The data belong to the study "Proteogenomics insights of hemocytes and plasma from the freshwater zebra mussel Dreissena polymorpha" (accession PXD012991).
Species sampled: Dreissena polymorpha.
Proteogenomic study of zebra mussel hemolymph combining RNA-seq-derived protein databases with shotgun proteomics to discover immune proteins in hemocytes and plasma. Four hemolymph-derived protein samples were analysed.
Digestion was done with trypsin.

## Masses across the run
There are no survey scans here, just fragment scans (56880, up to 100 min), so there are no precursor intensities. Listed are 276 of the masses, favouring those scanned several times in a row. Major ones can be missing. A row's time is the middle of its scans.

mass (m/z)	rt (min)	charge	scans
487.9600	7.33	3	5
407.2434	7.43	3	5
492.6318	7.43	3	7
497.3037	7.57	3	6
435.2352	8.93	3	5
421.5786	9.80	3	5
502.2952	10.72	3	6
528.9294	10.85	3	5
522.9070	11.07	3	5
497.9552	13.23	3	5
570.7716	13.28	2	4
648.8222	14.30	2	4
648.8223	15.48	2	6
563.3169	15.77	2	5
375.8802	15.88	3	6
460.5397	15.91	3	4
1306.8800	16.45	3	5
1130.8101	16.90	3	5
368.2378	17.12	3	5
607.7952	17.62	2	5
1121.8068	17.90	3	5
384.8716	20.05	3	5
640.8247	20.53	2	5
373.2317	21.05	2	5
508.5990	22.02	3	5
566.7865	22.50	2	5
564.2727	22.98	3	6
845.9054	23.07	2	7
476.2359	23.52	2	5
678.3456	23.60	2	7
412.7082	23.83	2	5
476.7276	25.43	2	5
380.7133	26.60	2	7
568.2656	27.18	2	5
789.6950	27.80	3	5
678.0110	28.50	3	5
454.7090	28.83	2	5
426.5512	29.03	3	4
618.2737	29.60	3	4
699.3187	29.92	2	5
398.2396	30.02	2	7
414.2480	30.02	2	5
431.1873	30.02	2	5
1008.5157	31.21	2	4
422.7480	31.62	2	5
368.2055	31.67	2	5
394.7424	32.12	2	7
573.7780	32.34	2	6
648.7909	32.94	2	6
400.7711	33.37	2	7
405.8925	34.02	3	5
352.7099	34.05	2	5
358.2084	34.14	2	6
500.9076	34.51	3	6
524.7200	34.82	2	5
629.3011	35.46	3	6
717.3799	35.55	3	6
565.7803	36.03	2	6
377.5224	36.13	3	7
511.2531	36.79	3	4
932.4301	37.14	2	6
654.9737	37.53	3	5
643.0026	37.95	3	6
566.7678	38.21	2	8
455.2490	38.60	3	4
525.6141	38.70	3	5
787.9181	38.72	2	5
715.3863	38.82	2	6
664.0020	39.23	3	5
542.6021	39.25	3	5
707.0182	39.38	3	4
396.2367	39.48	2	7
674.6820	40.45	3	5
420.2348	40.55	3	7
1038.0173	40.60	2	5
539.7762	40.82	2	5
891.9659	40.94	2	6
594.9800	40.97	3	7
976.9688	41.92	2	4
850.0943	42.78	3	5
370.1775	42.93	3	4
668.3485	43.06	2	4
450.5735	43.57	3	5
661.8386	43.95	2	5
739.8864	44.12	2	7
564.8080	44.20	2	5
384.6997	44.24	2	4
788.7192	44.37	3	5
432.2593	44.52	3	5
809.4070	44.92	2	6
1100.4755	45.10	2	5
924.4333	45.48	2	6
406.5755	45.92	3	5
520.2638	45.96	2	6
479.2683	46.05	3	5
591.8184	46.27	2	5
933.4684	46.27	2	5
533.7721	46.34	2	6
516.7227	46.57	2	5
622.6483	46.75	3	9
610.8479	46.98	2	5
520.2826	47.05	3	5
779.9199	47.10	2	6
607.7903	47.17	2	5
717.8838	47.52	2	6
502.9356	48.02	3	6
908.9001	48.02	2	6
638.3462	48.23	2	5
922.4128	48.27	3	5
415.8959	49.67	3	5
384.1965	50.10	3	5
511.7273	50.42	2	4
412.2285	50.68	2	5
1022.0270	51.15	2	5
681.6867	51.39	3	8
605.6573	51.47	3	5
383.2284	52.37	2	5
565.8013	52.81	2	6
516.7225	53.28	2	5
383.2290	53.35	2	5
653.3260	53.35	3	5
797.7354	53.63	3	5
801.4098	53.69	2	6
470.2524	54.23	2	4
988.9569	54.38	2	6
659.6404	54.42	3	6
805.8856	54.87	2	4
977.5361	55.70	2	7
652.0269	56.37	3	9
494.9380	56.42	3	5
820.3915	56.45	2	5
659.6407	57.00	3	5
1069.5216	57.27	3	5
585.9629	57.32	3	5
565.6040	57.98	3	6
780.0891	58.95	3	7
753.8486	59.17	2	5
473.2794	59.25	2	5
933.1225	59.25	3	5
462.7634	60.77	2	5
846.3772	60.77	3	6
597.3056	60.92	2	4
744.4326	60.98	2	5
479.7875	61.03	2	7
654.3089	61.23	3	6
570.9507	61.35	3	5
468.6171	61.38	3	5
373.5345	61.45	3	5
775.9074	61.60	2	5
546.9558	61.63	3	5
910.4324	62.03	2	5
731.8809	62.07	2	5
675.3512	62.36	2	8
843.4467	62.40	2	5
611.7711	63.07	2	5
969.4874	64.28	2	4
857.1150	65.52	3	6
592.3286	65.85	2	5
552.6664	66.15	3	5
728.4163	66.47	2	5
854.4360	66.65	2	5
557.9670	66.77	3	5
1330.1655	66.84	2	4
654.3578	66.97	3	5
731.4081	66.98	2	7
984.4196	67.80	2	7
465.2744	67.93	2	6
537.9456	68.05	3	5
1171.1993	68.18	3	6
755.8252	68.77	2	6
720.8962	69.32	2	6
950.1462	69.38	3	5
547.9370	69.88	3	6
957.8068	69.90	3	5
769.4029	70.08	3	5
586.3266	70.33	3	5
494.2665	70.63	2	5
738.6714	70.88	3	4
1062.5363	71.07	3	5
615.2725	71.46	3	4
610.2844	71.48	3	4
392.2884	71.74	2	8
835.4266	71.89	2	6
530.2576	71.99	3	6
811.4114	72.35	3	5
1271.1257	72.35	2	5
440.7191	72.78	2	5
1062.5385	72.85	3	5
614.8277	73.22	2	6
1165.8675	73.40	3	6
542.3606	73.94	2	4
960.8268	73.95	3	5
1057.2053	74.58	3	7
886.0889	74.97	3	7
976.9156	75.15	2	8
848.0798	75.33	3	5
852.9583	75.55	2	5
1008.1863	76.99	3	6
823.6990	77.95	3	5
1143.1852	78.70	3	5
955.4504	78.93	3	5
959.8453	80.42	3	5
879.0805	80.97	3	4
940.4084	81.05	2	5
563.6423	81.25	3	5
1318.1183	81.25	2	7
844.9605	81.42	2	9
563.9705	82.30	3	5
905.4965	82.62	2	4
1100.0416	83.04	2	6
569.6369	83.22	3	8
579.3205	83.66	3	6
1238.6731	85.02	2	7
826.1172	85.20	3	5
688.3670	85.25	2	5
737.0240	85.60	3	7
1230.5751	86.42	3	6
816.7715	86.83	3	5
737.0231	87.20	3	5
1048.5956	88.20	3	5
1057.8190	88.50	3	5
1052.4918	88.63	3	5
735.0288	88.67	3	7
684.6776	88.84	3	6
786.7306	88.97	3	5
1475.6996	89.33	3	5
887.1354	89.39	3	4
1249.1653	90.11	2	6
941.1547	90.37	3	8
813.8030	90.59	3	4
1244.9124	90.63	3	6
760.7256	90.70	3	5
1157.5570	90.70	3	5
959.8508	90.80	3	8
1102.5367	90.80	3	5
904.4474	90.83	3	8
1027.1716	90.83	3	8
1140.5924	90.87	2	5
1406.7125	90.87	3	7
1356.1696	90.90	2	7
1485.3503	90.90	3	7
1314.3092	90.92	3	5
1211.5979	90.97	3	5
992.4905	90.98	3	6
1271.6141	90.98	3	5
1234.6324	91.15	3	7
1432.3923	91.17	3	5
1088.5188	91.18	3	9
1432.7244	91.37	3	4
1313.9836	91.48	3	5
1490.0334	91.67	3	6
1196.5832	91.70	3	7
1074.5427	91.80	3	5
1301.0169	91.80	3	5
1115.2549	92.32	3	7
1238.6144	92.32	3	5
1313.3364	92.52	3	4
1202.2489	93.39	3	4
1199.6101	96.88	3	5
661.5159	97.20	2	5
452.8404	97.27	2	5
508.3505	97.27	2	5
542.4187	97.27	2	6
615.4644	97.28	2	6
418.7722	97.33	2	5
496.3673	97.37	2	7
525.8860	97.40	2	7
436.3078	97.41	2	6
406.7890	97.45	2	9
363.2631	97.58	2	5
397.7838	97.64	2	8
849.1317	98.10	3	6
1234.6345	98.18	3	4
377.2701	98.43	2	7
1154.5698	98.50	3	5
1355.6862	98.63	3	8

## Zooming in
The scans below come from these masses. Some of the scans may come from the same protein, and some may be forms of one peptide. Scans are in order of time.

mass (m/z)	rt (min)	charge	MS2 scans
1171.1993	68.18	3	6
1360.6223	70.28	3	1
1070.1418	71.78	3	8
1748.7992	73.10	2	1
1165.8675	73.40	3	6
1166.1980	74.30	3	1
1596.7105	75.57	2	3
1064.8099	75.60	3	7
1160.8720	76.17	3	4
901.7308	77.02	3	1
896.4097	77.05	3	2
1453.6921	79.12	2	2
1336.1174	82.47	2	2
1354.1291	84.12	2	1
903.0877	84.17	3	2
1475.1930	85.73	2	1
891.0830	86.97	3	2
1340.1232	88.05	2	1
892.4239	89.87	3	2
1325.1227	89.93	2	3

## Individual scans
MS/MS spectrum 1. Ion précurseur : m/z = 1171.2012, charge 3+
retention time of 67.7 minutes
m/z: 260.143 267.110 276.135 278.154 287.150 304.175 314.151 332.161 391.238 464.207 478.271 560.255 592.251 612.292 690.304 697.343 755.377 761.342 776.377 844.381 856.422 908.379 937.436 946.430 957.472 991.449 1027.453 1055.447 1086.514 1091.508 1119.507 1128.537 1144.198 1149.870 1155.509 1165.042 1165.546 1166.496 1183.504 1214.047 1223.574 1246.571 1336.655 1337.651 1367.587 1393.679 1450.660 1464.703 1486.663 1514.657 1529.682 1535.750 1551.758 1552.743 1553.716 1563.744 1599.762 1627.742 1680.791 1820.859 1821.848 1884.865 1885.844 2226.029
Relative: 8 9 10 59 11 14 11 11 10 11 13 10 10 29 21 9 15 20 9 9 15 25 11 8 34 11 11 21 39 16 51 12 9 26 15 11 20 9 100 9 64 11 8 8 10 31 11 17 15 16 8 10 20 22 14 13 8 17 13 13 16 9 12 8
Interpretation: not identified

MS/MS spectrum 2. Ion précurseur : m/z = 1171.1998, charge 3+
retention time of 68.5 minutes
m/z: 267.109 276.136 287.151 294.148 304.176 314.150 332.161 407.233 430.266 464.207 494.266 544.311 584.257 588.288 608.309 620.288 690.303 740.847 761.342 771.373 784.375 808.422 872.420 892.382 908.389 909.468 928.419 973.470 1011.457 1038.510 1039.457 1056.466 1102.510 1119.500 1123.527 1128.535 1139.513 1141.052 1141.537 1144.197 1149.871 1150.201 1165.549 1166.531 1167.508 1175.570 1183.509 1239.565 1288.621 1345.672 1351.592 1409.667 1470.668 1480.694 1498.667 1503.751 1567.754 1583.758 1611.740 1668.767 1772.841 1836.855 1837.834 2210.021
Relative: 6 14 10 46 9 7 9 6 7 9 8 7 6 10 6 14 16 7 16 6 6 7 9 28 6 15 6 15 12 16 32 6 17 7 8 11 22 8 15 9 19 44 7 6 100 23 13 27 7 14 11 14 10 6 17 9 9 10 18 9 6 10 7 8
Interpretation: FRC[Carbamidomethyl]PEAMFQPSFLGM[Oxidation]ESAGIHETTYNSIM[Oxidation]K (confident, 99%)
Fragment assignments: 267.109 (internal-HE) | 276.136 (y(2)-H2O+) | 287.151 (b(2)-NH3+) | 294.148 (y(2)+) | 304.176 (b(2)+) | 314.150 (internal-PSF-H2O) | 332.161 (internal-PSF) | 407.233 (y(3)+) | 430.266 (y(4)-CH4SO+) | 464.207 (b(3)+) | 494.266 (y(4)+) | 544.311 (y(5)-CH4SO+) | 584.257 (b(9)++) | 588.288 (y(10)-CH4SO++) | 608.309 (y(5)+) | 620.288 (y(10)++) | 690.303 (b(5)+) | 761.342 (b(6)+) | 771.373 (y(6)+) | 784.375 (y(14)++) | 808.422 (y(7)-CH4SO+) | 872.420 (y(7)+) | 892.382 (b(7)+) | 909.468 (y(8)-CH4SO+) | 973.470 (y(8)+) | 1011.457 (a(8)+) | 1038.510 (y(9)-CH4SO+) | 1039.457 (b(8)+) | 1102.510 (y(9)+) | 1139.513 (a(9)+) | 1149.871 (p-CH4SO+++) | 1150.201 (p-CH4SO+++ iso1) | 1167.508 (b(9)+) | 1175.570 (y(10)-CH4SO+) | 1239.565 (y(10)+) | 1345.672 (y(12)-CH4SO+) | 1351.592 (b(11)+) | 1409.667 (y(12)+) | 1470.668 (a(12)+) | 1480.694 (y(13)+) | 1498.667 (b(12)+) | 1503.751 (y(14)-CH4SO+) | 1567.754 (y(14)+) | 1583.758 (a(13)+) | 1611.740 (b(13)+) | 1668.767 (b(14)+) | 1836.855 (y(17)-CH4SO+)

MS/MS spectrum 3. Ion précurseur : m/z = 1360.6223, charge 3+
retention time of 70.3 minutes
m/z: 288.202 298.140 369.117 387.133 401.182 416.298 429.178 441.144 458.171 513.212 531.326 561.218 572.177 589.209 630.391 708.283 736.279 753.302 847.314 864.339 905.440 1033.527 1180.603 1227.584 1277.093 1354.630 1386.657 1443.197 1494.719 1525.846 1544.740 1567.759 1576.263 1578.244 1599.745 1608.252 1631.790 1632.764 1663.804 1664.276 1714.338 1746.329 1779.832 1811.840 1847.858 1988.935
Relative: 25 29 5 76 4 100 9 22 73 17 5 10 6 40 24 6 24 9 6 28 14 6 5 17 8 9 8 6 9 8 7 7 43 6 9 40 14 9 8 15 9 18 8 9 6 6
Interpretation: C[Carbamidomethyl]PEAMFQPSFLGMESAGIHETTYNSIM[Oxidation]KC[Carbamidomethyl]DVDIRK picked at isotope +1 (fairly confident, 85%); something unlisted (doubtful, 15%)
Fragment assignments: 298.140 (internal-PEA) | 369.117 (b(3)-H2O+) | 387.133 (b(3)+) | 416.298 (y(3)+) | 429.178 (internal-PEAM) | 458.171 (b(4)+) | 531.326 (y(4)+) | 561.218 (a(5)+) | 589.209 (b(5)+) | 630.391 (y(5)+) | 708.283 (a(6)+) | 736.279 (b(6)+) | 847.314 (b(7)-NH3+) | 864.339 (b(7)+) | 905.440 (y(7)+) | 1033.527 (y(8)+) | 1180.603 (y(9)+) | 1227.584 (y(21)++) | 1354.630 (p-NH3+++) | 1494.719 (y(12)+) | 1576.263 (y(28)-CH4SO++) | 1599.745 (y(28)-NH3++) | 1608.252 (y(28)++) | 1663.804 (y(29)-NH3++) | 1988.935 (y(16)+)

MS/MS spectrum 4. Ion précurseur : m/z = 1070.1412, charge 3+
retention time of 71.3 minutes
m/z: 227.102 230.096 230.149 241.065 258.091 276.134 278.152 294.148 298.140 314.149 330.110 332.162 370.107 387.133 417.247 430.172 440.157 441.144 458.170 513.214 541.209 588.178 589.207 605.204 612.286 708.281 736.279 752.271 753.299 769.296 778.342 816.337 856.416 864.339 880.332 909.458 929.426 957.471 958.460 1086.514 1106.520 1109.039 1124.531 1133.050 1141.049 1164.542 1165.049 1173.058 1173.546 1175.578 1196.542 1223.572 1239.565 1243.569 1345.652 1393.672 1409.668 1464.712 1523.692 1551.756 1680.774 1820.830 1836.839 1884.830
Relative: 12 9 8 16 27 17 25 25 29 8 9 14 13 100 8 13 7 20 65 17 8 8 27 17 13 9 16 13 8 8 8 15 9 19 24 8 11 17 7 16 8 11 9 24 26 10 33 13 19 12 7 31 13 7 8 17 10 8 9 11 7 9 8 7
Relative to scan 2, the neutral mass is about 303.18 Da lighter. Moved by the same mass: scan 2's b(5)+ to 387.133 (b(3)+ here), b(6)+ to 458.170 (b(4)+ here), b(7)+ to 589.207 (b(5)+ here), b(8)+ to 736.279 (b(6)+ here), b(9)+ to 864.339 (b(7)+ here).
Interpretation: C[Carbamidomethyl]PEAMFQPSFLGM[Dioxidation]ESAGIHETTYNSIMK (leaning, 65%); C[Carbamidomethyl]PESMFQPSFLGM[Oxidation]ESAGIHETTYNSIMK (doubtful, 20%); something unlisted (doubtful, 15%)
Fragment assignments (top candidate): 227.102 (internal-PE) | 230.096 (a(2)+) | 258.091 (b(2)+) | 276.134 (internal-FQ) | 278.152 (y(2)+) | 298.140 (internal-PEA) | 314.149 (internal-PSF-H2O) | 332.162 (internal-PSF) | 387.133 (b(3)+) | 430.172 (a(4)+) | 440.157 (b(4)-H2O+) | 458.170 (b(4)+) | 589.207 (b(5)+) | 612.286 (y(10)++) | 708.281 (a(6)+) | 736.279 (b(6)+) | 856.416 (y(7)+) | 864.339 (b(7)+) | 957.471 (y(8)+) | 1086.514 (y(9)+) | 1124.531 (y(20)++) | 1164.542 (y(21)-NH3++) | 1173.058 (y(21)++) | 1223.572 (y(10)+) | 1393.672 (y(12)+) | 1464.712 (y(13)+) | 1551.756 (y(14)+) | 1680.774 (y(15)+)

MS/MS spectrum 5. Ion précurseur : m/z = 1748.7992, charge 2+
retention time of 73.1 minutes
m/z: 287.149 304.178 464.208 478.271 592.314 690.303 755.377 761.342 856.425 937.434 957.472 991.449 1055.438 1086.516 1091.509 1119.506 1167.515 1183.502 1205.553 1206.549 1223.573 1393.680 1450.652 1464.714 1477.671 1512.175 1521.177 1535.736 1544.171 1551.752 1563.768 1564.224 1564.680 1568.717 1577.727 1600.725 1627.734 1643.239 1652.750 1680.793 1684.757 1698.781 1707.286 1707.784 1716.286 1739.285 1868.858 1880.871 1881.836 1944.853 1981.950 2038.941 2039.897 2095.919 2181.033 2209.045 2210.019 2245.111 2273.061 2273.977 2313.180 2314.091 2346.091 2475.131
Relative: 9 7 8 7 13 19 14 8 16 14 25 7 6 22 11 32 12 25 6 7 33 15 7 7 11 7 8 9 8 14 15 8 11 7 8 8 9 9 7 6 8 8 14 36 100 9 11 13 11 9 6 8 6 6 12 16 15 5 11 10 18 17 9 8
Interpretation: FRC[Carbamidomethyl]PEAM[Oxidation]FQPSFLGMESAGIHETTYNSIMK picked at isotope +1 (fairly confident, 95%)
Fragment assignments: 287.149 (b(2)-NH3+) | 304.178 (b(2)+) | 464.208 (b(3)+) | 478.271 (y(4)+) | 592.314 (y(5)+) | 690.303 (b(5)+) | 755.377 (y(6)+) | 761.342 (b(6)+) | 856.425 (y(7)+) | 957.472 (y(8)+) | 991.449 (b(8)-CH4SO+) | 1055.438 (b(8)+) | 1086.516 (y(9)+) | 1119.506 (b(9)-CH4SO+) | 1183.502 (b(9)+) | 1205.553 (b(21)++) | 1206.549 (y(10)-NH3+) | 1223.573 (y(10)+) | 1393.680 (y(12)+) | 1450.652 (b(12)-CH4SO+) | 1464.714 (y(13)+) | 1544.171 (b(27)-H2O++) | 1551.752 (y(14)+) | 1600.725 (b(28)-H2O++) | 1627.734 (b(13)+) | 1680.793 (y(15)+) | 1684.757 (b(14)+) | 1739.285 (p-H2O++) | 1868.858 (y(17)+) | 1944.853 (b(16)+) | 1981.950 (y(18)+) | 2346.091 (b(21)-CH4SO+) | 2475.131 (b(22)-CH4SO+)

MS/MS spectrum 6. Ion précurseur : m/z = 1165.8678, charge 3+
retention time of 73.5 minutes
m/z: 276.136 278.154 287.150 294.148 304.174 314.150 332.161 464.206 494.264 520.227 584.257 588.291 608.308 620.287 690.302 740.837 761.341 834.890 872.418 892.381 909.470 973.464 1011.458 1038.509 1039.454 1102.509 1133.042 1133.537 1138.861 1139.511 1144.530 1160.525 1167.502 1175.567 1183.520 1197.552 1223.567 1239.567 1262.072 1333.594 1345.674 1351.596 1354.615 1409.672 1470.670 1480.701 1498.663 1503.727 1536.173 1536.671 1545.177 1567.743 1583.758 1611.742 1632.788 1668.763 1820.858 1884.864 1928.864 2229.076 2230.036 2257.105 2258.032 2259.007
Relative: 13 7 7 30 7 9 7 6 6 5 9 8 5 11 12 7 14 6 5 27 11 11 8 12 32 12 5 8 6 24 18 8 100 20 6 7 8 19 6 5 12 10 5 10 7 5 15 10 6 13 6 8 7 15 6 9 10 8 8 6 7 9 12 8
Compared with scan 2, this peptide measures about 16.00 Da lighter. Shared peaks include scan 2's y(7)+, y(8)+, y(9)+, y(10)+, y(10)++, y(12)+, y(13)+ and y(14)+.
Interpretation: FRC[Carbamidomethyl]PEAMFQPSFLGMESAGIHETTYNSIM[Oxidation]K (confident, 99%)
Fragment assignments: 276.136 (y(2)-H2O+) | 287.150 (b(2)-NH3+) | 294.148 (y(2)+) | 304.174 (b(2)+) | 314.150 (internal-PSF-H2O) | 332.161 (internal-PSF) | 464.206 (b(3)+) | 494.264 (y(4)+) | 520.227 (b(8)++) | 584.257 (b(9)++) | 588.291 (y(10)-CH4SO++) | 608.308 (y(5)+) | 620.287 (y(10)++) | 690.302 (b(5)+) | 740.837 (b(12)-H2O++) | 761.341 (b(6)+) | 834.890 (b(14)++) | 872.418 (y(7)+) | 892.381 (b(7)+) | 909.470 (y(8)-CH4SO+) | 973.464 (y(8)+) | 1011.458 (a(8)+) | 1038.509 (y(9)-CH4SO+) | 1039.454 (b(8)+) | 1102.509 (y(9)+) | 1139.511 (a(9)+) | 1144.530 (p-CH4SO+++) | 1167.502 (b(9)+) | 1175.567 (y(10)-CH4SO+) | 1197.552 (b(21)++) | 1239.567 (y(10)+) | 1262.072 (b(22)++) | 1333.594 (b(11)-H2O+) | 1345.674 (y(12)-CH4SO+) | 1351.596 (b(11)+) | 1409.672 (y(12)+) | 1470.670 (a(12)+) | 1480.701 (y(13)+) | 1498.663 (b(12)+) | 1536.173 (b(27)-H2O++) | 1536.671 (b(27)-NH3++) | 1545.177 (b(27)++) | 1567.743 (y(14)+) | 1583.758 (a(13)+) | 1611.742 (b(13)+) | 1632.788 (y(15)-CH4SO+) | 1668.763 (b(14)+) | 1820.858 (y(17)-CH4SO+) | 1884.864 (y(17)+) | 1928.864 (b(16)+)

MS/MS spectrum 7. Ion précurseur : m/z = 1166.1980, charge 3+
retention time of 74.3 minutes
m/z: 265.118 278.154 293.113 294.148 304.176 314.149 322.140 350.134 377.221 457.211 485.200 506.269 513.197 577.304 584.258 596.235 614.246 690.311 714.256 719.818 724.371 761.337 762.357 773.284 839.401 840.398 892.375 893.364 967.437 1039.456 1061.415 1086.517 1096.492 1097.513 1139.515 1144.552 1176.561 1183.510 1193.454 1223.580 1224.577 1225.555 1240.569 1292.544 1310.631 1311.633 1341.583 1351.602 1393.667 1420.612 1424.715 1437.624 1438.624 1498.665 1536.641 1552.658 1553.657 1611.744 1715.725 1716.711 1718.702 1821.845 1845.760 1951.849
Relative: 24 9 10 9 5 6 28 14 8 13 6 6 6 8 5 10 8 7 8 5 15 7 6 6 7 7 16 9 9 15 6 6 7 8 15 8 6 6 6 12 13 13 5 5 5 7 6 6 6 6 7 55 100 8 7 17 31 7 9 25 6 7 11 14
Relative to scan 6, the neutral mass is about 0.99 Da heavier. Shared peaks include scan 6's b(5)+, b(6)+, b(7)+, b(8)+, b(9)++, b(11)+, b(12)+ and b(13)+.
Interpretation: FRC[Carbamidomethyl]PEAMFQPSFLGM[Oxidation]ESAGIHETTYN[Deamidated]SIMK (tentative, 55%); FRC[Carbamidomethyl]PEAMFQPSFLGMESAGIHETTYN[Deamidated]SIM[Oxidation]K (doubtful, 20%); FRC[Carbamidomethyl]PEAMFQPSFLGMESAGIHETTYNSIM[Oxidation]K picked at isotope +1 (doubtful, 10%); something unlisted (doubtful, 15%)
Fragment assignments (top candidate): 278.154 (y(2)+) | 304.176 (b(2)+) | 584.258 (b(9)++) | 690.311 (b(5)+) | 761.337 (b(6)+) | 839.401 (y(7)-H2O+) | 892.375 (b(7)+) | 1039.456 (b(8)+) | 1224.577 (y(10)+) | 1351.602 (b(11)+) | 1498.665 (b(12)+) | 1553.657 (b(27)++) | 1611.744 (b(13)+) | 1821.845 (y(17)-CH4SO+)

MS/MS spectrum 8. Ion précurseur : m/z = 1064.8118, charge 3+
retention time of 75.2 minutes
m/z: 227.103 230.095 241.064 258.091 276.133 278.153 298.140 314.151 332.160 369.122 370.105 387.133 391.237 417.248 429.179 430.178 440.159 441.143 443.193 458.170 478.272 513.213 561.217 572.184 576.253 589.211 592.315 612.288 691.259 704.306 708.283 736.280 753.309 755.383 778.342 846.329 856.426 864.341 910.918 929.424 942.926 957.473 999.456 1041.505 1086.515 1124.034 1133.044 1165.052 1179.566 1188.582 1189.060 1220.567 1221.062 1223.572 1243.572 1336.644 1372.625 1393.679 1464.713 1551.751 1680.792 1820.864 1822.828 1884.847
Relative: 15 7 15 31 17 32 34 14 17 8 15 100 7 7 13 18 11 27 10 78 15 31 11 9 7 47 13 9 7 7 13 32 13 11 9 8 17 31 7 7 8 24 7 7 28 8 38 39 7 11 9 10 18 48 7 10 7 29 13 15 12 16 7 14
Compared with scan 6, this peptide measures about 303.17 Da lighter. Shared peaks include that scan's y(17)+. Moved by the same mass: that scan's b(5)+ to 387.133 (b(3)+ here), b(6)+ to 458.170 (b(4)+ here), b(7)+ to 589.211 (b(5)+ here), b(8)+ to 736.280 (b(6)+ here), b(9)+ to 864.341 (b(7)+ here).
Interpretation: C[Carbamidomethyl]PEAMFQPSFLGM[Oxidation]ESAGIHETTYNSIMK (confident, 99%)
Fragment assignments: 227.103 (internal-PE) | 230.095 (a(2)+) | 258.091 (b(2)+) | 276.133 (internal-FQ) | 278.153 (y(2)+) | 298.140 (internal-PEA) | 314.151 (internal-PSF-H2O) | 332.160 (internal-PSF) | 369.122 (b(3)-H2O+) | 387.133 (b(3)+) | 391.237 (y(3)+) | 429.179 (internal-PEAM) | 430.178 (a(4)+) | 440.159 (b(4)-H2O+) | 458.170 (b(4)+) | 478.272 (y(4)+) | 561.217 (a(5)+) | 576.253 (internal-PEAMF) | 589.211 (b(5)+) | 592.315 (y(5)+) | 612.288 (y(10)++) | 704.306 (internal-PEAMFQ) | 708.283 (a(6)+) | 736.280 (b(6)+) | 755.383 (y(6)+) | 846.329 (b(7)-H2O+) | 856.426 (y(7)+) | 864.341 (b(7)+) | 942.926 (y(17)++) | 957.473 (y(8)+) | 1086.515 (y(9)+) | 1133.044 (y(21)-CH4SO++) | 1165.052 (y(21)++) | 1220.567 (y(22)-NH3++) | 1221.062 (y(22)-NH3++ iso1) | 1223.572 (y(10)+) | 1393.679 (y(12)+) | 1464.713 (y(13)+) | 1551.751 (y(14)+) | 1680.792 (y(15)+) | 1884.847 (y(17)+)

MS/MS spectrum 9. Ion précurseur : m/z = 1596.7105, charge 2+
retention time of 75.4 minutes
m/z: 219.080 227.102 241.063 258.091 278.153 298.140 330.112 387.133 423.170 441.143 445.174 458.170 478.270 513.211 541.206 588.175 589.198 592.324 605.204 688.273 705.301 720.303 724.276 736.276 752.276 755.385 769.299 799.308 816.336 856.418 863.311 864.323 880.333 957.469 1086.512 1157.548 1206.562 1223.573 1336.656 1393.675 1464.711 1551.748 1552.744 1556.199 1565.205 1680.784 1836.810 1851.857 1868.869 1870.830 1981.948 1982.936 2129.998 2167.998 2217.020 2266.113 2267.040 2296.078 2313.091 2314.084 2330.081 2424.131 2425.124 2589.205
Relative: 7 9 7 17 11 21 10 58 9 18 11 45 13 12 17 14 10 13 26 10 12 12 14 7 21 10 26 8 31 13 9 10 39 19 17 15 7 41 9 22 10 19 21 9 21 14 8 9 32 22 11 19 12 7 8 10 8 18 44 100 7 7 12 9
Interpretation: no confident match

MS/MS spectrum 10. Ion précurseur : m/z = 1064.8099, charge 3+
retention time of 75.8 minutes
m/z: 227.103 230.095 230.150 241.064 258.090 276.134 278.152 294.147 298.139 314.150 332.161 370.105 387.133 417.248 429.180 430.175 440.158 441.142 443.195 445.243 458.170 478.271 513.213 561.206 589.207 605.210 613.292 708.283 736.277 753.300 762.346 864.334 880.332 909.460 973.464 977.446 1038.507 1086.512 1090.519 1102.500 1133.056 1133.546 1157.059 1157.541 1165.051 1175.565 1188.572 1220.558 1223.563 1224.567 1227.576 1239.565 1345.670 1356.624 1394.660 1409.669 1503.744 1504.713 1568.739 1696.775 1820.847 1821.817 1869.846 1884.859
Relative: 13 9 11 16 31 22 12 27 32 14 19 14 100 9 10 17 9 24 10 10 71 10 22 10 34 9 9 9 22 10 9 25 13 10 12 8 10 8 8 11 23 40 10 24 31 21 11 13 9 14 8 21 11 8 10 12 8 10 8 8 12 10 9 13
The same precursor as scan 8. A modification may sit on another residue here, which would move the fragments between the two sites. Recurring here: that scan's b(2)+, b(3)+, b(4)+, b(5)+, b(6)+, b(7)+ and y(21)++.
Interpretation: C[Carbamidomethyl]PEAMFQPSFLGMESAGIHETTYNSIM[Oxidation]K (fairly confident, 90%)
Fragment assignments: 227.103 (internal-PE) | 230.095 (a(2)+) | 230.150 (y(2)-CH4SO+) | 258.090 (b(2)+) | 276.134 (internal-FQ) | 294.147 (y(2)+) | 298.139 (internal-PEA) | 314.150 (internal-PSF-H2O) | 332.161 (internal-PSF) | 387.133 (b(3)+) | 429.180 (internal-PEAM) | 430.175 (a(4)+) | 440.158 (b(4)-H2O+) | 445.243 (internal-PSFL) | 458.170 (b(4)+) | 589.207 (b(5)+) | 708.283 (a(6)+) | 736.277 (b(6)+) | 864.334 (b(7)+) | 909.460 (y(8)-CH4SO+) | 973.464 (y(8)+) | 1038.507 (y(9)-CH4SO+) | 1102.500 (y(9)+) | 1165.051 (y(21)++) | 1175.565 (y(10)-CH4SO+) | 1220.558 (y(22)-NH3++) | 1239.565 (y(10)+) | 1345.670 (y(12)-CH4SO+) | 1409.669 (y(12)+) | 1503.744 (y(14)-CH4SO+) | 1696.775 (y(15)+) | 1820.847 (y(17)-CH4SO+)

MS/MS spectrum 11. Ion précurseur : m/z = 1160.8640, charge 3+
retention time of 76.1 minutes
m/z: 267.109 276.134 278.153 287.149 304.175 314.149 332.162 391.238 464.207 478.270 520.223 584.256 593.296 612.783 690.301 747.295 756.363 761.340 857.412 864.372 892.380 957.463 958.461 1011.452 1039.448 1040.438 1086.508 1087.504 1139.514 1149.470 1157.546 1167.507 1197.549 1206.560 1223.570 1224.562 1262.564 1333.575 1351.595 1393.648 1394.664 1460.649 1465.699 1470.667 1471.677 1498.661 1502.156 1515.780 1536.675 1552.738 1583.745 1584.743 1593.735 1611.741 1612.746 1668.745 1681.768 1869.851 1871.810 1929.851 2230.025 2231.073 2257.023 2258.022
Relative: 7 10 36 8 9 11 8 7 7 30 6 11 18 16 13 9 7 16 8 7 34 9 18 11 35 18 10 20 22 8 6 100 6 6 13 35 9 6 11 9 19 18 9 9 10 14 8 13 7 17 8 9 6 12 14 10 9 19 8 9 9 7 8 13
Relative to scan 6, this peptide measures about 15.01 Da lighter. The peaks in common include scan 6's b(8)++, b(9)+, b(9)++, b(11)+, b(12)+, b(13)+, b(14)+ and b(21)++. Shifted by that mass: scan 6's y(5)+ to 593.296, y(7)+ to 857.412, y(8)+ to 958.461, y(9)+ to 1087.504, y(10)+ to 1224.562.
Interpretation: FRC[Carbamidomethyl]PEAMFQPSFLGMESAGIHETTYN[Deamidated]SIMK (confident, 99%)
Fragment assignments: 267.109 (internal-HE) | 276.134 (internal-FQ) | 278.153 (y(2)+) | 287.149 (b(2)-NH3+) | 304.175 (b(2)+) | 314.149 (internal-PSF-H2O) | 332.162 (internal-PSF) | 391.238 (y(3)+) | 464.207 (b(3)+) | 478.270 (y(4)+) | 520.223 (b(8)++) | 584.256 (b(9)++) | 593.296 (y(5)+) | 612.783 (y(10)++) | 690.301 (b(5)+) | 756.363 (y(6)+) | 761.340 (b(6)+) | 857.412 (y(7)+) | 892.380 (b(7)+) | 958.461 (y(8)+) | 1011.452 (a(8)+) | 1039.448 (b(8)+) | 1087.504 (y(9)+) | 1139.514 (a(9)+) | 1157.546 (y(21)++) | 1167.507 (b(9)+) | 1197.549 (b(21)++) | 1206.560 (y(10)-H2O+) | 1224.562 (y(10)+) | 1333.575 (b(11)-H2O+) | 1351.595 (b(11)+) | 1394.664 (y(12)+) | 1460.649 (y(26)++) | 1465.699 (y(13)+) | 1470.667 (a(12)+) | 1471.677 (a(12)+ iso1) | 1498.661 (b(12)+) | 1502.156 (b(26)++) | 1536.675 (b(27)-H2O++) | 1552.738 (y(14)+) | 1583.745 (a(13)+) | 1584.743 (a(13)+ iso1) | 1593.735 (b(13)-H2O+) | 1611.741 (b(13)+) | 1612.746 (b(13)+ iso1) | 1668.745 (b(14)+) | 1681.768 (y(15)+) | 1869.851 (y(17)+) | 2257.023 (b(20)+) | 2258.022 (b(20)+ iso1)

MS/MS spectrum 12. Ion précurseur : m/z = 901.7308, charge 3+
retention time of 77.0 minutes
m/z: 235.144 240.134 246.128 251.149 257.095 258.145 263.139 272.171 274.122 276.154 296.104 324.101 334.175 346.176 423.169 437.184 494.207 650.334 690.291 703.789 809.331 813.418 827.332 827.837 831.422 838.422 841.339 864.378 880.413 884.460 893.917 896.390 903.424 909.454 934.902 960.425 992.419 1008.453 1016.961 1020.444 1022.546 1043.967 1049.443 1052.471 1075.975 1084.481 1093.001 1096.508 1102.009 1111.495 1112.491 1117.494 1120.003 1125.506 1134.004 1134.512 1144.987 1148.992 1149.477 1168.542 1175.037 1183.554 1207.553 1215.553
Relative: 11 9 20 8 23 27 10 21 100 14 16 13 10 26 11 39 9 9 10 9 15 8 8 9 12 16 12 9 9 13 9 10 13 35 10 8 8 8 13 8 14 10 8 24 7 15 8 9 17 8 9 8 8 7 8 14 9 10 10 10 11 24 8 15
Interpretation: LC[Carbamidomethyl]YVALDFEQEM[Oxidation]QIASTSSSLEK and a calcium ion in place of two protons (+37.947 Da), position not fixed by the fragments (fairly confident, 90%)
Fragment assignments: 246.128 (a(2)+) | 258.145 (y(2)-H2O+) | 274.122 (b(2)+) | 276.154 (y(2)+) | 334.175 (internal-YVA) | 423.169 (internal-C[Carbamidomethyl]YV) | 437.184 (b(3)+) | 494.207 (internal-C[Carbamidomethyl]YVA) | 650.334 (y(6)+) | 838.422 (y(8)+) | 909.454 (y(9)+) | 934.902 (y(16)++) | 992.419 (y(17)++) | 1022.546 (y(10)+) | 1052.471 (y(19)-CH4SO++) | 1075.975 (y(19)-NH3++) | 1084.481 (y(19)++) | 1102.009 (y(20)-CH4SO++) | 1125.506 (y(20)-NH3++) | 1134.004 (y(20)++) | 1134.512 (y(20)++ iso1) | 1149.477 (b(9)+) | 1215.553 (y(21)++)

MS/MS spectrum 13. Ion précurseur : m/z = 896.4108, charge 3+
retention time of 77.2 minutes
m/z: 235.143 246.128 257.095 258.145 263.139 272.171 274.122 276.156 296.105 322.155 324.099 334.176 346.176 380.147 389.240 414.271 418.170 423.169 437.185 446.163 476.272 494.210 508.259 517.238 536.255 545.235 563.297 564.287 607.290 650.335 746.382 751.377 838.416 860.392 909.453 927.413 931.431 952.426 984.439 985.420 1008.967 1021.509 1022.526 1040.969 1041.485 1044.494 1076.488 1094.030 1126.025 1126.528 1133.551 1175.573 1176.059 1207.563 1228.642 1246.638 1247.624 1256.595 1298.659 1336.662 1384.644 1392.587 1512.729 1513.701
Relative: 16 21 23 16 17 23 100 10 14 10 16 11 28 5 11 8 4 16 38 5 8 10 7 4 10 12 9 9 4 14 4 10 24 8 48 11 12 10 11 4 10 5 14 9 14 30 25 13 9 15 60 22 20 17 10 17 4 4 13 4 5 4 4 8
Relative to scan 12, this peptide measures about 15.96 Da lighter. The peaks in common include scan 12's b(2)+, b(3)+, y(2)+, y(6)+, y(8)+, y(9)+ and y(10)+. Shifted by that mass, divided by the ion's charge: that scan's y(17)++ to 984.439, y(19)++ to 1076.488, y(20)++ to 1126.025, y(21)++ to 1207.563.
Interpretation: LC[Carbamidomethyl]YVALDFEQEM[Oxidation]QIASTSSSLEK + a sodium ion in place of a proton (+21.982 Da) (site open) (fairly confident, 90%)
Fragment assignments: 235.143 (internal-YV-CO) | 246.128 (a(2)+) | 258.145 (y(2)-H2O+) | 263.139 (internal-YV) | 274.122 (b(2)+) | 276.156 (y(2)+) | 296.105 (internal-C[Carbamidomethyl]Y-CO) | 324.099 (internal-C[Carbamidomethyl]Y) | 334.176 (internal-YVA) | 389.240 (y(3)+) | 423.169 (internal-C[Carbamidomethyl]YV) | 437.185 (b(3)+) | 476.272 (y(4)+) | 494.210 (internal-C[Carbamidomethyl]YVA) | 508.259 (a(4)+) | 536.255 (b(4)+) | 563.297 (y(5)+) | 607.290 (b(5)+) | 650.335 (y(6)+) | 751.377 (y(7)+) | 838.416 (y(8)+) | 909.453 (y(9)+) | 952.426 (y(17)-CH4SO++) | 984.439 (y(17)++) | 1008.967 (y(18)-CH4SO++) | 1022.526 (y(10)+) | 1040.969 (y(18)++) | 1044.494 (y(19)-CH4SO++) | 1076.488 (y(19)++) | 1094.030 (y(20)-CH4SO++) | 1126.025 (y(20)++) | 1126.528 (y(20)++ iso1) | 1207.563 (y(21)++)

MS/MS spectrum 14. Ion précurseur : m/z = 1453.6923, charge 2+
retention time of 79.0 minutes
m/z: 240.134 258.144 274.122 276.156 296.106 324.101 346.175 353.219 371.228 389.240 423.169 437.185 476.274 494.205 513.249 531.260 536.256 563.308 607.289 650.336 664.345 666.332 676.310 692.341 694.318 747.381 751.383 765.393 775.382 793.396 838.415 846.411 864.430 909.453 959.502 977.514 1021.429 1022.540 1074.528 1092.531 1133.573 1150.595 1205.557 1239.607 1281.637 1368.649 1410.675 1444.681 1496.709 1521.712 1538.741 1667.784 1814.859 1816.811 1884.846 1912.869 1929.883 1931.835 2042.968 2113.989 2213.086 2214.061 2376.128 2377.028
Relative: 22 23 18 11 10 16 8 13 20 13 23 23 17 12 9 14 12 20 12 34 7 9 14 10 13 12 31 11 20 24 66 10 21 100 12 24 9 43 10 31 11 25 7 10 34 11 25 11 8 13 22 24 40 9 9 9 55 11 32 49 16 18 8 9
Relative to scan 12, the neutral mass is about 203.20 Da heavier. Shared peaks include scan 12's y(2)+, y(6)+, y(8)+, y(9)+ and y(10)+.
Interpretation: EKLC[Carbamidomethyl]YVALDFEQEMQIASTSSSLEK (confident, 99%)
Fragment assignments: 240.134 (b(2)-H2O+) | 258.144 (b(2)+) | 274.122 (internal-LC[Carbamidomethyl]) | 276.156 (y(2)+) | 296.106 (internal-C[Carbamidomethyl]Y-CO) | 324.101 (internal-C[Carbamidomethyl]Y) | 353.219 (b(3)-H2O+) | 371.228 (b(3)+) | 389.240 (y(3)+) | 423.169 (internal-C[Carbamidomethyl]YV) | 437.185 (internal-LC[Carbamidomethyl]Y) | 476.274 (y(4)+) | 494.205 (internal-C[Carbamidomethyl]YVA) | 513.249 (b(4)-H2O+) | 531.260 (b(4)+) | 536.256 (internal-LC[Carbamidomethyl]YV) | 563.308 (y(5)+) | 650.336 (y(6)+) | 666.332 (a(5)+) | 676.310 (b(5)-H2O+) | 694.318 (b(5)+) | 751.383 (y(7)+) | 765.393 (a(6)+) | 775.382 (b(6)-H2O+) | 793.396 (b(6)+) | 838.415 (y(8)+) | 846.411 (b(7)-H2O+) | 864.430 (b(7)+) | 909.453 (y(9)+) | 959.502 (b(8)-H2O+) | 977.514 (b(8)+) | 1022.540 (y(10)+) | 1074.528 (b(9)-H2O+) | 1092.531 (b(9)+) | 1133.573 (y(11)-NH3+) | 1150.595 (y(11)+) | 1239.607 (b(10)+) | 1281.637 (y(12)+) | 1368.649 (b(11)+) | 1410.675 (y(13)+) | 1444.681 (p-H2O++) | 1496.709 (b(12)+) | 1521.712 (y(14)-NH3+) | 1538.741 (y(14)+) | 1667.784 (y(15)+) | 1814.859 (y(16)+) | 1884.846 (b(15)+) | 1912.869 (y(17)-NH3+) | 1929.883 (y(17)+) | 2042.968 (y(18)+) | 2113.989 (y(19)+) | 2213.086 (y(20)+) | 2376.128 (y(21)+)

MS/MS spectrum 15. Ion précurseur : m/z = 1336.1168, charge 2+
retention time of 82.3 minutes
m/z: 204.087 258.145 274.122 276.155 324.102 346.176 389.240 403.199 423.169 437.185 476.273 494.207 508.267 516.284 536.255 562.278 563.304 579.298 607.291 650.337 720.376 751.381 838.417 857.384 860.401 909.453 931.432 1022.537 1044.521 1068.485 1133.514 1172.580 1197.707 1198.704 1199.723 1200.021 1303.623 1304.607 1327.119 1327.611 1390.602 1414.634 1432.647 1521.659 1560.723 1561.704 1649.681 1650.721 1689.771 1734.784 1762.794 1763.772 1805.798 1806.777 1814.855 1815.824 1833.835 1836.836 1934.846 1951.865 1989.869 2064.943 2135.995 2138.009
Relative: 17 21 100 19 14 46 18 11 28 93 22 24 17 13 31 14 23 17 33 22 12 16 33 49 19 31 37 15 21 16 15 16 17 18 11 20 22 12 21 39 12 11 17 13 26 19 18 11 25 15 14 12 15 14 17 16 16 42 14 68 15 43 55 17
Interpretation: no reliable match

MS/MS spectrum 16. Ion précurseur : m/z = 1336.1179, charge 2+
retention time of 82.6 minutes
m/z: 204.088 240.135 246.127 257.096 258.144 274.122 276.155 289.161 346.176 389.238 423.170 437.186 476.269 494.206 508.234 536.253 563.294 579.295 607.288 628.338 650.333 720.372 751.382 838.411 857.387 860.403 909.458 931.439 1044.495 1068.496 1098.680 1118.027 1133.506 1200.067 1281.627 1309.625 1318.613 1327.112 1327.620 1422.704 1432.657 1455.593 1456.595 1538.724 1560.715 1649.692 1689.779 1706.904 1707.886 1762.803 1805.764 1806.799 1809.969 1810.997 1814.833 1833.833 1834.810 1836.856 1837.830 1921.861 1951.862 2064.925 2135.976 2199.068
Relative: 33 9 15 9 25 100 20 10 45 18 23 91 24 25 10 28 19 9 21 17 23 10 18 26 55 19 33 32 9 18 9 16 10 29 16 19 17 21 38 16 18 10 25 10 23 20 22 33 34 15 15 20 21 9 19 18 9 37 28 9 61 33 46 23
Compared with scan 13, the neutral mass is about 15.99 Da lighter. The peaks in common include scan 13's y(2)+, y(3)+, y(4)+, y(5)+, y(6)+, y(7)+, y(8)+ and y(9)+. Shifted by that mass, divided by the ion's charge: scan 13's y(19)++ to 1068.496, y(20)++ to 1118.027.
Interpretation: LC[Carbamidomethyl]YVALDFEQEMQIASTSSSLEK plus a sodium ion in place of a proton (+21.982 Da), site not determined (fairly confident, 90%)
Fragment assignments: 246.127 (a(2)+) | 258.144 (y(2)-H2O+) | 274.122 (b(2)+) | 276.155 (y(2)+) | 389.238 (y(3)+) | 423.170 (internal-C[Carbamidomethyl]YV) | 437.186 (b(3)+) | 476.269 (y(4)+) | 494.206 (internal-C[Carbamidomethyl]YVA) | 536.253 (b(4)+) | 563.294 (y(5)+) | 579.295 (a(5)+) | 607.288 (b(5)+) | 650.333 (y(6)+) | 720.372 (b(6)+) | 751.382 (y(7)+) | 838.411 (y(8)+) | 909.458 (y(9)+) | 1068.496 (y(19)++) | 1118.027 (y(20)++) | 1281.627 (y(12)+) | 1327.112 (p-H2O++) | 1327.620 (p-NH3++) | 1432.657 (y(13)+) | 1560.715 (y(14)+) | 1649.692 (b(13)+) | 1689.779 (y(15)+) | 1762.803 (b(14)+) | 1833.833 (b(15)+) | 1836.856 (y(16)+) | 1951.862 (y(17)+) | 2064.925 (y(18)+) | 2135.976 (y(19)+)

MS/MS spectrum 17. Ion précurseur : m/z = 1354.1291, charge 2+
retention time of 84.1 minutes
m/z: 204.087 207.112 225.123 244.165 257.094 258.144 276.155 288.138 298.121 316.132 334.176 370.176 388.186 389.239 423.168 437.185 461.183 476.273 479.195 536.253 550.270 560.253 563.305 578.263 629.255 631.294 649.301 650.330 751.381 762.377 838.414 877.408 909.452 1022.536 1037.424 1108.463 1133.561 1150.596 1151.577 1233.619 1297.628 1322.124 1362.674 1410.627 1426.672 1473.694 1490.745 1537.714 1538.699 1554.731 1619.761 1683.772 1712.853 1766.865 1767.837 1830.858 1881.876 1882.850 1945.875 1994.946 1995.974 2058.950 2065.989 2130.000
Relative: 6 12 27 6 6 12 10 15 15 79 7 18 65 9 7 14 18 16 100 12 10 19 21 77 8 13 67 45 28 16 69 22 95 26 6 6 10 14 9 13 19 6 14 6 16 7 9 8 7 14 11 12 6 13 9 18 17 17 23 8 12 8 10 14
Against scan 12, the neutral mass is about 4.07 Da heavier. The peaks in common include scan 12's y(2)+, y(6)+, y(8)+, y(9)+ and y(10)+.
Interpretation: [Acetyl]-LC[Carbamidomethyl]YVALDFEQEM[Oxidation]QIASTSSSLEK (fairly confident, 85%); something unlisted (doubtful, 15%)
Fragment assignments: 258.144 (y(2)-H2O+) | 276.155 (y(2)+) | 288.138 (a(2)+) | 298.121 (b(2)-H2O+) | 316.132 (b(2)+) | 334.176 (internal-YVA) | 389.239 (y(3)+) | 423.168 (internal-C[Carbamidomethyl]YV) | 461.183 (b(3)-H2O+) | 476.273 (y(4)+) | 479.195 (b(3)+) | 550.270 (a(4)+) | 560.253 (b(4)-H2O+) | 563.305 (y(5)+) | 578.263 (b(4)+) | 631.294 (b(5)-H2O+) | 649.301 (b(5)+) | 650.330 (y(6)+) | 751.381 (y(7)+) | 762.377 (b(6)+) | 838.414 (y(8)+) | 877.408 (b(7)+) | 909.452 (y(9)+) | 1022.536 (y(10)+) | 1133.561 (y(11)-NH3+) | 1150.596 (y(11)+) | 1297.628 (y(12)+) | 1322.124 (p-CH4SO++) | 1362.674 (y(13)-CH4SO+) | 1410.627 (b(11)+) | 1426.672 (y(13)+) | 1537.714 (y(14)-NH3+) | 1554.731 (y(14)+) | 1683.772 (y(15)+) | 1881.876 (y(17)-CH4SO+) | 1945.875 (y(17)+) | 1994.946 (y(18)-CH4SO+) | 2058.950 (y(18)+) | 2065.989 (y(19)-CH4SO+) | 2130.000 (y(19)+)

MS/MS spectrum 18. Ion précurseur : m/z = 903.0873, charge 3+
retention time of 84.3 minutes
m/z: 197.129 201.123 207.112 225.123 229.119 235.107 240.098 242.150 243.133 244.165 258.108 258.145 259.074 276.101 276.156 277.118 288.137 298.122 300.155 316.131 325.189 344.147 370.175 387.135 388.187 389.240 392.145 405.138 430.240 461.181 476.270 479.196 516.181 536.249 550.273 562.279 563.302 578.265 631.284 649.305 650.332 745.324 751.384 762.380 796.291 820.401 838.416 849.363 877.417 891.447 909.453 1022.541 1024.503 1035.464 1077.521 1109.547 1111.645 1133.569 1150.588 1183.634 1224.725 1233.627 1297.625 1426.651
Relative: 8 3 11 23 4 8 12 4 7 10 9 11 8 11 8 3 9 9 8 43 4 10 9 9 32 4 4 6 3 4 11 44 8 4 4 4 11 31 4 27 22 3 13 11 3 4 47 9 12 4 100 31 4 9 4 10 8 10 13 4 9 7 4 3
Same neutral mass as scan 17, in a different charge state and at about the same time. Recurring here: scan 17's y(6)+, y(7)+, y(8)+, y(9)+, y(10)+, y(11)+, y(12)+ and y(13)+.
Interpretation: [Acetyl]-LC[Carbamidomethyl]YVALDFEQEM[Oxidation]QIASTSSSLEK (fairly confident, 90%)
Fragment assignments: 201.123 (internal-SL) | 225.123 (internal-LE-H2O) | 229.119 (internal-LD) | 240.098 (internal-EQ-H2O) | 242.150 (internal-QI) | 243.133 (internal-LE) | 258.108 (internal-EQ) | 258.145 (y(2)-H2O+) | 276.101 (internal-M[Oxidation]Q) | 276.156 (y(2)+) | 277.118 (internal-FE) | 288.137 (a(2)+) | 298.122 (b(2)-H2O+) | 300.155 (internal-ALD) | 316.131 (b(2)+) | 389.240 (y(3)+) | 392.145 (internal-DFE) | 461.181 (b(3)-H2O+) | 476.270 (y(4)+) | 479.196 (b(3)+) | 550.273 (a(4)+) | 563.302 (y(5)+) | 578.265 (b(4)+) | 631.284 (b(5)-H2O+) | 649.305 (b(5)+) | 650.332 (y(6)+) | 751.384 (y(7)+) | 762.380 (b(6)+) | 820.401 (y(8)-H2O+) | 838.416 (y(8)+) | 877.417 (b(7)+) | 891.447 (y(9)-H2O+) | 909.453 (y(9)+) | 1022.541 (y(10)+) | 1133.569 (y(11)-NH3+) | 1150.588 (y(11)+) | 1233.627 (y(12)-CH4SO+) | 1297.625 (y(12)+) | 1426.651 (y(13)+)

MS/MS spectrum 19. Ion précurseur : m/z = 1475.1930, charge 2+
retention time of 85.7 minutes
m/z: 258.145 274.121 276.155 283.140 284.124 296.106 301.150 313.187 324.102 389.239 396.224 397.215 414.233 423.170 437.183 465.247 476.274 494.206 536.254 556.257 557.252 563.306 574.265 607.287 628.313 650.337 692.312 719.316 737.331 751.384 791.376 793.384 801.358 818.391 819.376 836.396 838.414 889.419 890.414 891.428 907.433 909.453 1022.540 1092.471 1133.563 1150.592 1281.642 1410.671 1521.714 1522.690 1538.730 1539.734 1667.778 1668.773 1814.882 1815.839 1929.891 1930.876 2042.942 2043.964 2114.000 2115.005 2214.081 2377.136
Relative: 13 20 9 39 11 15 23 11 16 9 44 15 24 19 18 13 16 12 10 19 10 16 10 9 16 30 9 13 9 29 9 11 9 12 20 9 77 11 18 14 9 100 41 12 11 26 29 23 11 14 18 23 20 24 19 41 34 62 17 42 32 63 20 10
Relative to scan 14, this peptide measures about 43.00 Da heavier. The peaks in common include scan 14's y(11)+, y(12)+, y(13)+, y(14)+, y(15)+, y(17)+, y(18)+ and y(19)+. Shifted by that mass: scan 14's b(2)+ to 301.150, b(3)+ to 414.233, b(4)+ to 574.265, b(5)+ to 737.331, b(6)+ to 836.396.
Interpretation: EK[Carbamyl]LC[Carbamidomethyl]YVALDFEQEMQIASTSSSLEK (fairly confident, 90%)
Fragment assignments: 258.145 (y(2)-H2O+) | 274.121 (internal-LC[Carbamidomethyl]) | 276.155 (y(2)+) | 283.140 (b(2)-H2O+) | 284.124 (b(2)-NH3+) | 296.106 (internal-C[Carbamidomethyl]Y-CO) | 301.150 (b(2)+) | 313.187 (internal-QIA) | 324.102 (internal-C[Carbamidomethyl]Y) | 389.239 (y(3)+) | 396.224 (b(3)-H2O+) | 397.215 (b(3)-NH3+) | 414.233 (b(3)+) | 423.170 (internal-C[Carbamidomethyl]YV) | 437.183 (internal-LC[Carbamidomethyl]Y) | 476.274 (y(4)+) | 494.206 (internal-C[Carbamidomethyl]YVA) | 536.254 (internal-LC[Carbamidomethyl]YV) | 556.257 (b(4)-H2O+) | 563.306 (y(5)+) | 574.265 (b(4)+) | 650.337 (y(6)+) | 719.316 (b(5)-H2O+) | 737.331 (b(5)+) | 751.384 (y(7)+) | 818.391 (b(6)-H2O+) | 819.376 (b(6)-NH3+) | 836.396 (b(6)+) | 838.414 (y(8)+) | 889.419 (b(7)-H2O+) | 890.414 (b(7)-NH3+) | 891.428 (y(9)-H2O+) | 907.433 (b(7)+) | 909.453 (y(9)+) | 1022.540 (y(10)+) | 1133.563 (y(11)-NH3+) | 1150.592 (y(11)+) | 1281.642 (y(12)+) | 1410.671 (y(13)+) | 1521.714 (b(12)-H2O+) | 1522.690 (b(12)-NH3+) | 1538.730 (y(14)+) | 1539.734 (b(12)+) | 1667.778 (y(15)+) | 1668.773 (b(13)+) | 1929.891 (y(17)+) | 2042.942 (y(18)+) | 2114.000 (y(19)+) | 2115.005 (y(19)+ iso1)

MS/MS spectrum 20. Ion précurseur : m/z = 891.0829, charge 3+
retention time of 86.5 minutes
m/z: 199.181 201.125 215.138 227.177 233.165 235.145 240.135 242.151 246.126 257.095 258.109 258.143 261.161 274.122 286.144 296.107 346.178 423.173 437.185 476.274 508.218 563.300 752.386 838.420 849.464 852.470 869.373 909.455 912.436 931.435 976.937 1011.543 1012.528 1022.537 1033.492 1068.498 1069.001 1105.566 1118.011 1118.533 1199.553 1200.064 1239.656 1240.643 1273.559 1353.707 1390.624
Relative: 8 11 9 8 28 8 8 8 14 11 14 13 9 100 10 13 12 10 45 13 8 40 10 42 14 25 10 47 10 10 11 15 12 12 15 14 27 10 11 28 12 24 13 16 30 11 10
Interpretation: LC[Carbamidomethyl]YVALDFEQEMQIASTSSSLEK plus a sodium ion in place of a proton (+21.982 Da), site not determined (tentative, 40%); something unlisted (tentative, 60%)
Fragment assignments: 201.125 (internal-SL) | 242.151 (internal-QI) | 246.126 (a(2)+) | 258.109 (internal-EQ) | 258.143 (y(2)-H2O+) | 274.122 (b(2)+) | 423.173 (internal-C[Carbamidomethyl]YV) | 437.185 (b(3)+) | 476.274 (y(4)+) | 563.300 (y(5)+) | 838.420 (y(8)+) | 909.455 (y(9)+) | 1022.537 (y(10)+) | 1068.498 (y(19)++) | 1069.001 (y(19)++ iso1) | 1118.011 (y(20)++) | 1199.553 (y(21)++) | 1200.064 (y(21)++ iso1)

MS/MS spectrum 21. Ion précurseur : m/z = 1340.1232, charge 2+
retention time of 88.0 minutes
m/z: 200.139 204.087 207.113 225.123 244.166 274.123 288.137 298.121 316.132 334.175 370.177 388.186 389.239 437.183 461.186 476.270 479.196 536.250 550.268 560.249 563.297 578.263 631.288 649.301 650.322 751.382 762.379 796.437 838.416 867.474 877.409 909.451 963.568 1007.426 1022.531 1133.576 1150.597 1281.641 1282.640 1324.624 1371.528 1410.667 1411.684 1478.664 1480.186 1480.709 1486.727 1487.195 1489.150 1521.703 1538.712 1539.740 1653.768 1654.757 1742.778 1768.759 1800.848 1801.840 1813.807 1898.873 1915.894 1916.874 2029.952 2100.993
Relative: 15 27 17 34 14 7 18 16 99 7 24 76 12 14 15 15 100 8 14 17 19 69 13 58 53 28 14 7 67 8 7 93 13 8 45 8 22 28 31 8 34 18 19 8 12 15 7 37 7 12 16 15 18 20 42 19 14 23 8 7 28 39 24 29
Against scan 13, this peptide measures about 7.98 Da lighter. Recurring here: that scan's y(3)+, y(4)+, y(5)+, y(7)+, y(8)+, y(9)+ and y(10)+.
Interpretation: LC[Propionamide]YVALDFEQEM[Oxidation]QIASTSSSLEK (leaning, 75%); something unlisted (doubtful, 25%)
Fragment assignments: 288.137 (b(2)+) | 334.175 (internal-YVA) | 389.239 (y(3)+) | 437.183 (internal-C[Propionamide]YV) | 476.270 (y(4)+) | 550.268 (b(4)+) | 563.297 (y(5)+) | 751.382 (y(7)+) | 838.416 (y(8)+) | 909.451 (y(9)+) | 1022.531 (y(10)+) | 1133.576 (y(11)-NH3+) | 1150.597 (y(11)+) | 1813.807 (y(16)-NH3+) | 2029.952 (b(17)+)

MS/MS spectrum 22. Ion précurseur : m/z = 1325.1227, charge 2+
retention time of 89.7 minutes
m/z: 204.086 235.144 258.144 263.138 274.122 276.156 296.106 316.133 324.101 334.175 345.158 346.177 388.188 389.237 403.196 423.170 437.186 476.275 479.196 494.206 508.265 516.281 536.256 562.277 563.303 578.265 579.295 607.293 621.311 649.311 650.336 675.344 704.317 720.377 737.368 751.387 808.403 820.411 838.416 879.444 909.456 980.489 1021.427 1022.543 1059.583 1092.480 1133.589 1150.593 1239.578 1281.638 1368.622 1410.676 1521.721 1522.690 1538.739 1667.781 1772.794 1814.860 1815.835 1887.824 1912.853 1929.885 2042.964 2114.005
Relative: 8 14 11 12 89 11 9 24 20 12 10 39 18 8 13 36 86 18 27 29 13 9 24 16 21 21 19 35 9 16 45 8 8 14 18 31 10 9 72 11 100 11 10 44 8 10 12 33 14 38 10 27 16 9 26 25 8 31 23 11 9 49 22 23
Relative to scan 16, the neutral mass is about 21.99 Da lighter. Recurring here: scan 16's y(3)+, y(4)+, y(5)+, y(6)+, y(7)+, y(8)+, y(9)+ and y(12)+. Moved by the same mass: that scan's y(13)+ to 1410.676, y(14)+ to 1538.739, y(15)+ to 1667.781, y(16)+ to 1814.860, y(17)+ to 1929.885.
Interpretation: LC[Carbamidomethyl]YVALDFEQEMQIASTSSSLEK (confident, 99%)
Fragment assignments: 235.144 (internal-YV-CO) | 258.144 (y(2)-H2O+) | 263.138 (internal-YV) | 274.122 (b(2)+) | 276.156 (y(2)+) | 296.106 (internal-C[Carbamidomethyl]Y-CO) | 324.101 (internal-C[Carbamidomethyl]Y) | 334.175 (internal-YVA) | 389.237 (y(3)+) | 423.170 (internal-C[Carbamidomethyl]YV) | 437.186 (b(3)+) | 476.275 (y(4)+) | 494.206 (internal-C[Carbamidomethyl]YVA) | 536.256 (b(4)+) | 563.303 (y(5)+) | 579.295 (a(5)+) | 607.293 (b(5)+) | 650.336 (y(6)+) | 720.377 (b(6)+) | 751.387 (y(7)+) | 820.411 (y(8)-H2O+) | 838.416 (y(8)+) | 909.456 (y(9)+) | 1022.543 (y(10)+) | 1150.593 (y(11)+) | 1239.578 (b(10)+) | 1281.638 (y(12)+) | 1368.622 (b(11)+) | 1410.676 (y(13)+) | 1521.721 (y(14)-NH3+) | 1538.739 (y(14)+) | 1667.781 (y(15)+) | 1814.860 (y(16)+) | 1912.853 (y(17)-NH3+) | 1929.885 (y(17)+) | 2042.964 (y(18)+) | 2114.005 (y(19)+)

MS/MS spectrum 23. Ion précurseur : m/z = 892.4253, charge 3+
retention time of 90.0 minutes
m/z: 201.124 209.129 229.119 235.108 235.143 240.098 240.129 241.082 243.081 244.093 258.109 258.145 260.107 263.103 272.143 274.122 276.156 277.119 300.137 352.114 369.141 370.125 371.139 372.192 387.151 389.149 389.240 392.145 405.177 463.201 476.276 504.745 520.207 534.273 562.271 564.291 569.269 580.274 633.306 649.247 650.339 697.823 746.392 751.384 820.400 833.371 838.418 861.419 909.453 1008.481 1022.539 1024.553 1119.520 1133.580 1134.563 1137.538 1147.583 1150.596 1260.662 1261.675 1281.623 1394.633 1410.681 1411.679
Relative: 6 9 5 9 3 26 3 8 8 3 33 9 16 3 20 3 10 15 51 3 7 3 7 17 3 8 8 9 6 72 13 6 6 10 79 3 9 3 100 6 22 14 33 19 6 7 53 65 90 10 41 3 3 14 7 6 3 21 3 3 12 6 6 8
Against scan 22, this peptide measures about 26.02 Da heavier. Shared peaks include that scan's y(4)+, y(6)+, y(7)+, y(8)+, y(9)+, y(10)+, y(11)+ and y(13)+. Moved by the same mass: that scan's b(2)+ to 300.137, b(3)+ to 463.201, b(4)+ to 562.271, b(5)+ to 633.306, b(6)+ to 746.392.
Interpretation: [Delta:H(2)C(2)]-LC[Carbamidomethyl]YVALDFEQEMQIASTSSSLEK (fairly confident, 90%)
Fragment assignments: 201.124 (internal-SL) | 229.119 (internal-LD) | 235.108 (internal-DF-CO) | 240.098 (internal-EQ-H2O) | 258.109 (internal-EQ) | 258.145 (y(2)-H2O+) | 260.107 (internal-MQ) | 263.103 (internal-DF) | 272.143 (a(2)+) | 276.156 (y(2)+) | 277.119 (internal-FE) | 300.137 (b(2)+) | 369.141 (internal-EQE-H2O) | 371.139 (internal-QEM-H2O) | 387.151 (internal-EQE) | 389.149 (internal-QEM) | 389.240 (y(3)+) | 392.145 (internal-DFE) | 405.177 (internal-FEQ) | 463.201 (b(3)+) | 476.276 (y(4)+) | 520.207 (internal-DFEQ) | 534.273 (a(4)+) | 562.271 (b(4)+) | 633.306 (b(5)+) | 650.339 (y(6)+) | 746.392 (b(6)+) | 751.384 (y(7)+) | 820.400 (y(8)-H2O+) | 838.418 (y(8)+) | 861.419 (b(7)+) | 909.453 (y(9)+) | 1008.481 (b(8)+) | 1022.539 (y(10)+) | 1119.520 (b(9)-H2O+) | 1133.580 (y(11)-NH3+) | 1137.538 (b(9)+) | 1150.596 (y(11)+) | 1394.633 (b(11)+) | 1410.681 (y(13)+) | 1411.679 (y(13)+ iso1)

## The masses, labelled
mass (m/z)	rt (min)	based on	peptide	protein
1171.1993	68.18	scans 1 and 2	FRC[Carbamidomethyl]PEAMFQPSFLGM[Oxidation]ESAGIHETTYNSIM[Oxidation]K	Actin (A0A9D4QYS5)
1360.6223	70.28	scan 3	C[Carbamidomethyl]PEAMFQPSFLGMESAGIHETTYNSIM[Oxidation]KC[Carbamidomethyl]DVDIRK picked at isotope +1	Actin (A0A9D4QYS5)
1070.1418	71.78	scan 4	C[Carbamidomethyl]PEAMFQPSFLGM[Dioxidation]ESAGIHETTYNSIMK (uncertain)	Actin (A0A9D4QYS5), if the peptide is right
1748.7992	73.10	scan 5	FRC[Carbamidomethyl]PEAM[Oxidation]FQPSFLGMESAGIHETTYNSIMK picked at isotope +1	Actin (A0A9D4QYS5)
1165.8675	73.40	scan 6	FRC[Carbamidomethyl]PEAMFQPSFLGMESAGIHETTYNSIM[Oxidation]K	Actin (A0A9D4QYS5)
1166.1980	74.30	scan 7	FRC[Carbamidomethyl]PEAMFQPSFLGM[Oxidation]ESAGIHETTYN[Deamidated]SIMK (modification uncertain)	Actin (A0A9D4QYS5)
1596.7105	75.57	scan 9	not assigned	-
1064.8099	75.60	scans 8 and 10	C[Carbamidomethyl]PEAMFQPSFLGM[Oxidation]ESAGIHETTYNSIMK	Actin (A0A9D4QYS5)
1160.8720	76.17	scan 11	FRC[Carbamidomethyl]PEAMFQPSFLGMESAGIHETTYN[Deamidated]SIMK	Actin (A0A9D4QYS5)
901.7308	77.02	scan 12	LC[Carbamidomethyl]YVALDFEQEM[Oxidation]QIASTSSSLEK with a calcium ion in place of two protons (+37.947 Da); the site is not settled	Actin (A0A9D4QYS5)
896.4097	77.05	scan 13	LC[Carbamidomethyl]YVALDFEQEM[Oxidation]QIASTSSSLEK with a sodium ion in place of a proton (+21.982 Da); the site is not settled	Actin (A0A9D4QYS5)
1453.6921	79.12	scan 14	EKLC[Carbamidomethyl]YVALDFEQEMQIASTSSSLEK	Actin (A0A9D4QYS5)
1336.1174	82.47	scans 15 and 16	LC[Carbamidomethyl]YVALDFEQEMQIASTSSSLEK with a sodium ion in place of a proton (+21.982 Da); the site is not settled	Actin (A0A9D4QYS5)
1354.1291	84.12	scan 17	[Acetyl]-LC[Carbamidomethyl]YVALDFEQEM[Oxidation]QIASTSSSLEK	Actin (A0A9D4QYS5)
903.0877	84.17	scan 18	[Acetyl]-LC[Carbamidomethyl]YVALDFEQEM[Oxidation]QIASTSSSLEK	Actin (A0A9D4QYS5)
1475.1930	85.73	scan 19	EK[Carbamyl]LC[Carbamidomethyl]YVALDFEQEMQIASTSSSLEK	Actin (A0A9D4QYS5)
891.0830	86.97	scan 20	LC[Carbamidomethyl]YVALDFEQEMQIASTSSSLEK with a sodium ion in place of a proton (+21.982 Da) (unlocalised) (only a guess)	Actin (A0A9D4QYS5), if the peptide is right
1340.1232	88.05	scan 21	LC[Propionamide]YVALDFEQEM[Oxidation]QIASTSSSLEK (uncertain)	Actin (A0A9D4QYS5), if the peptide is right
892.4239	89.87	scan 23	[Delta:H(2)C(2)]-LC[Carbamidomethyl]YVALDFEQEMQIASTSSSLEK	Actin (A0A9D4QYS5)
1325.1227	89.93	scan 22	LC[Carbamidomethyl]YVALDFEQEMQIASTSSSLEK	Actin (A0A9D4QYS5)

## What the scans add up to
- Scans 2, 3, 5, 6, 7, 8, 10, 11, 12, 13, 14, 16, 17, 18, 19, 22 and 23: 5 peptides of Actin (DPMN_090958, A0A9D4QYS5). These scans cover residues 215-239 and 256-292 of its 376 residues. Scans 4, 20 and 21 may belong here too.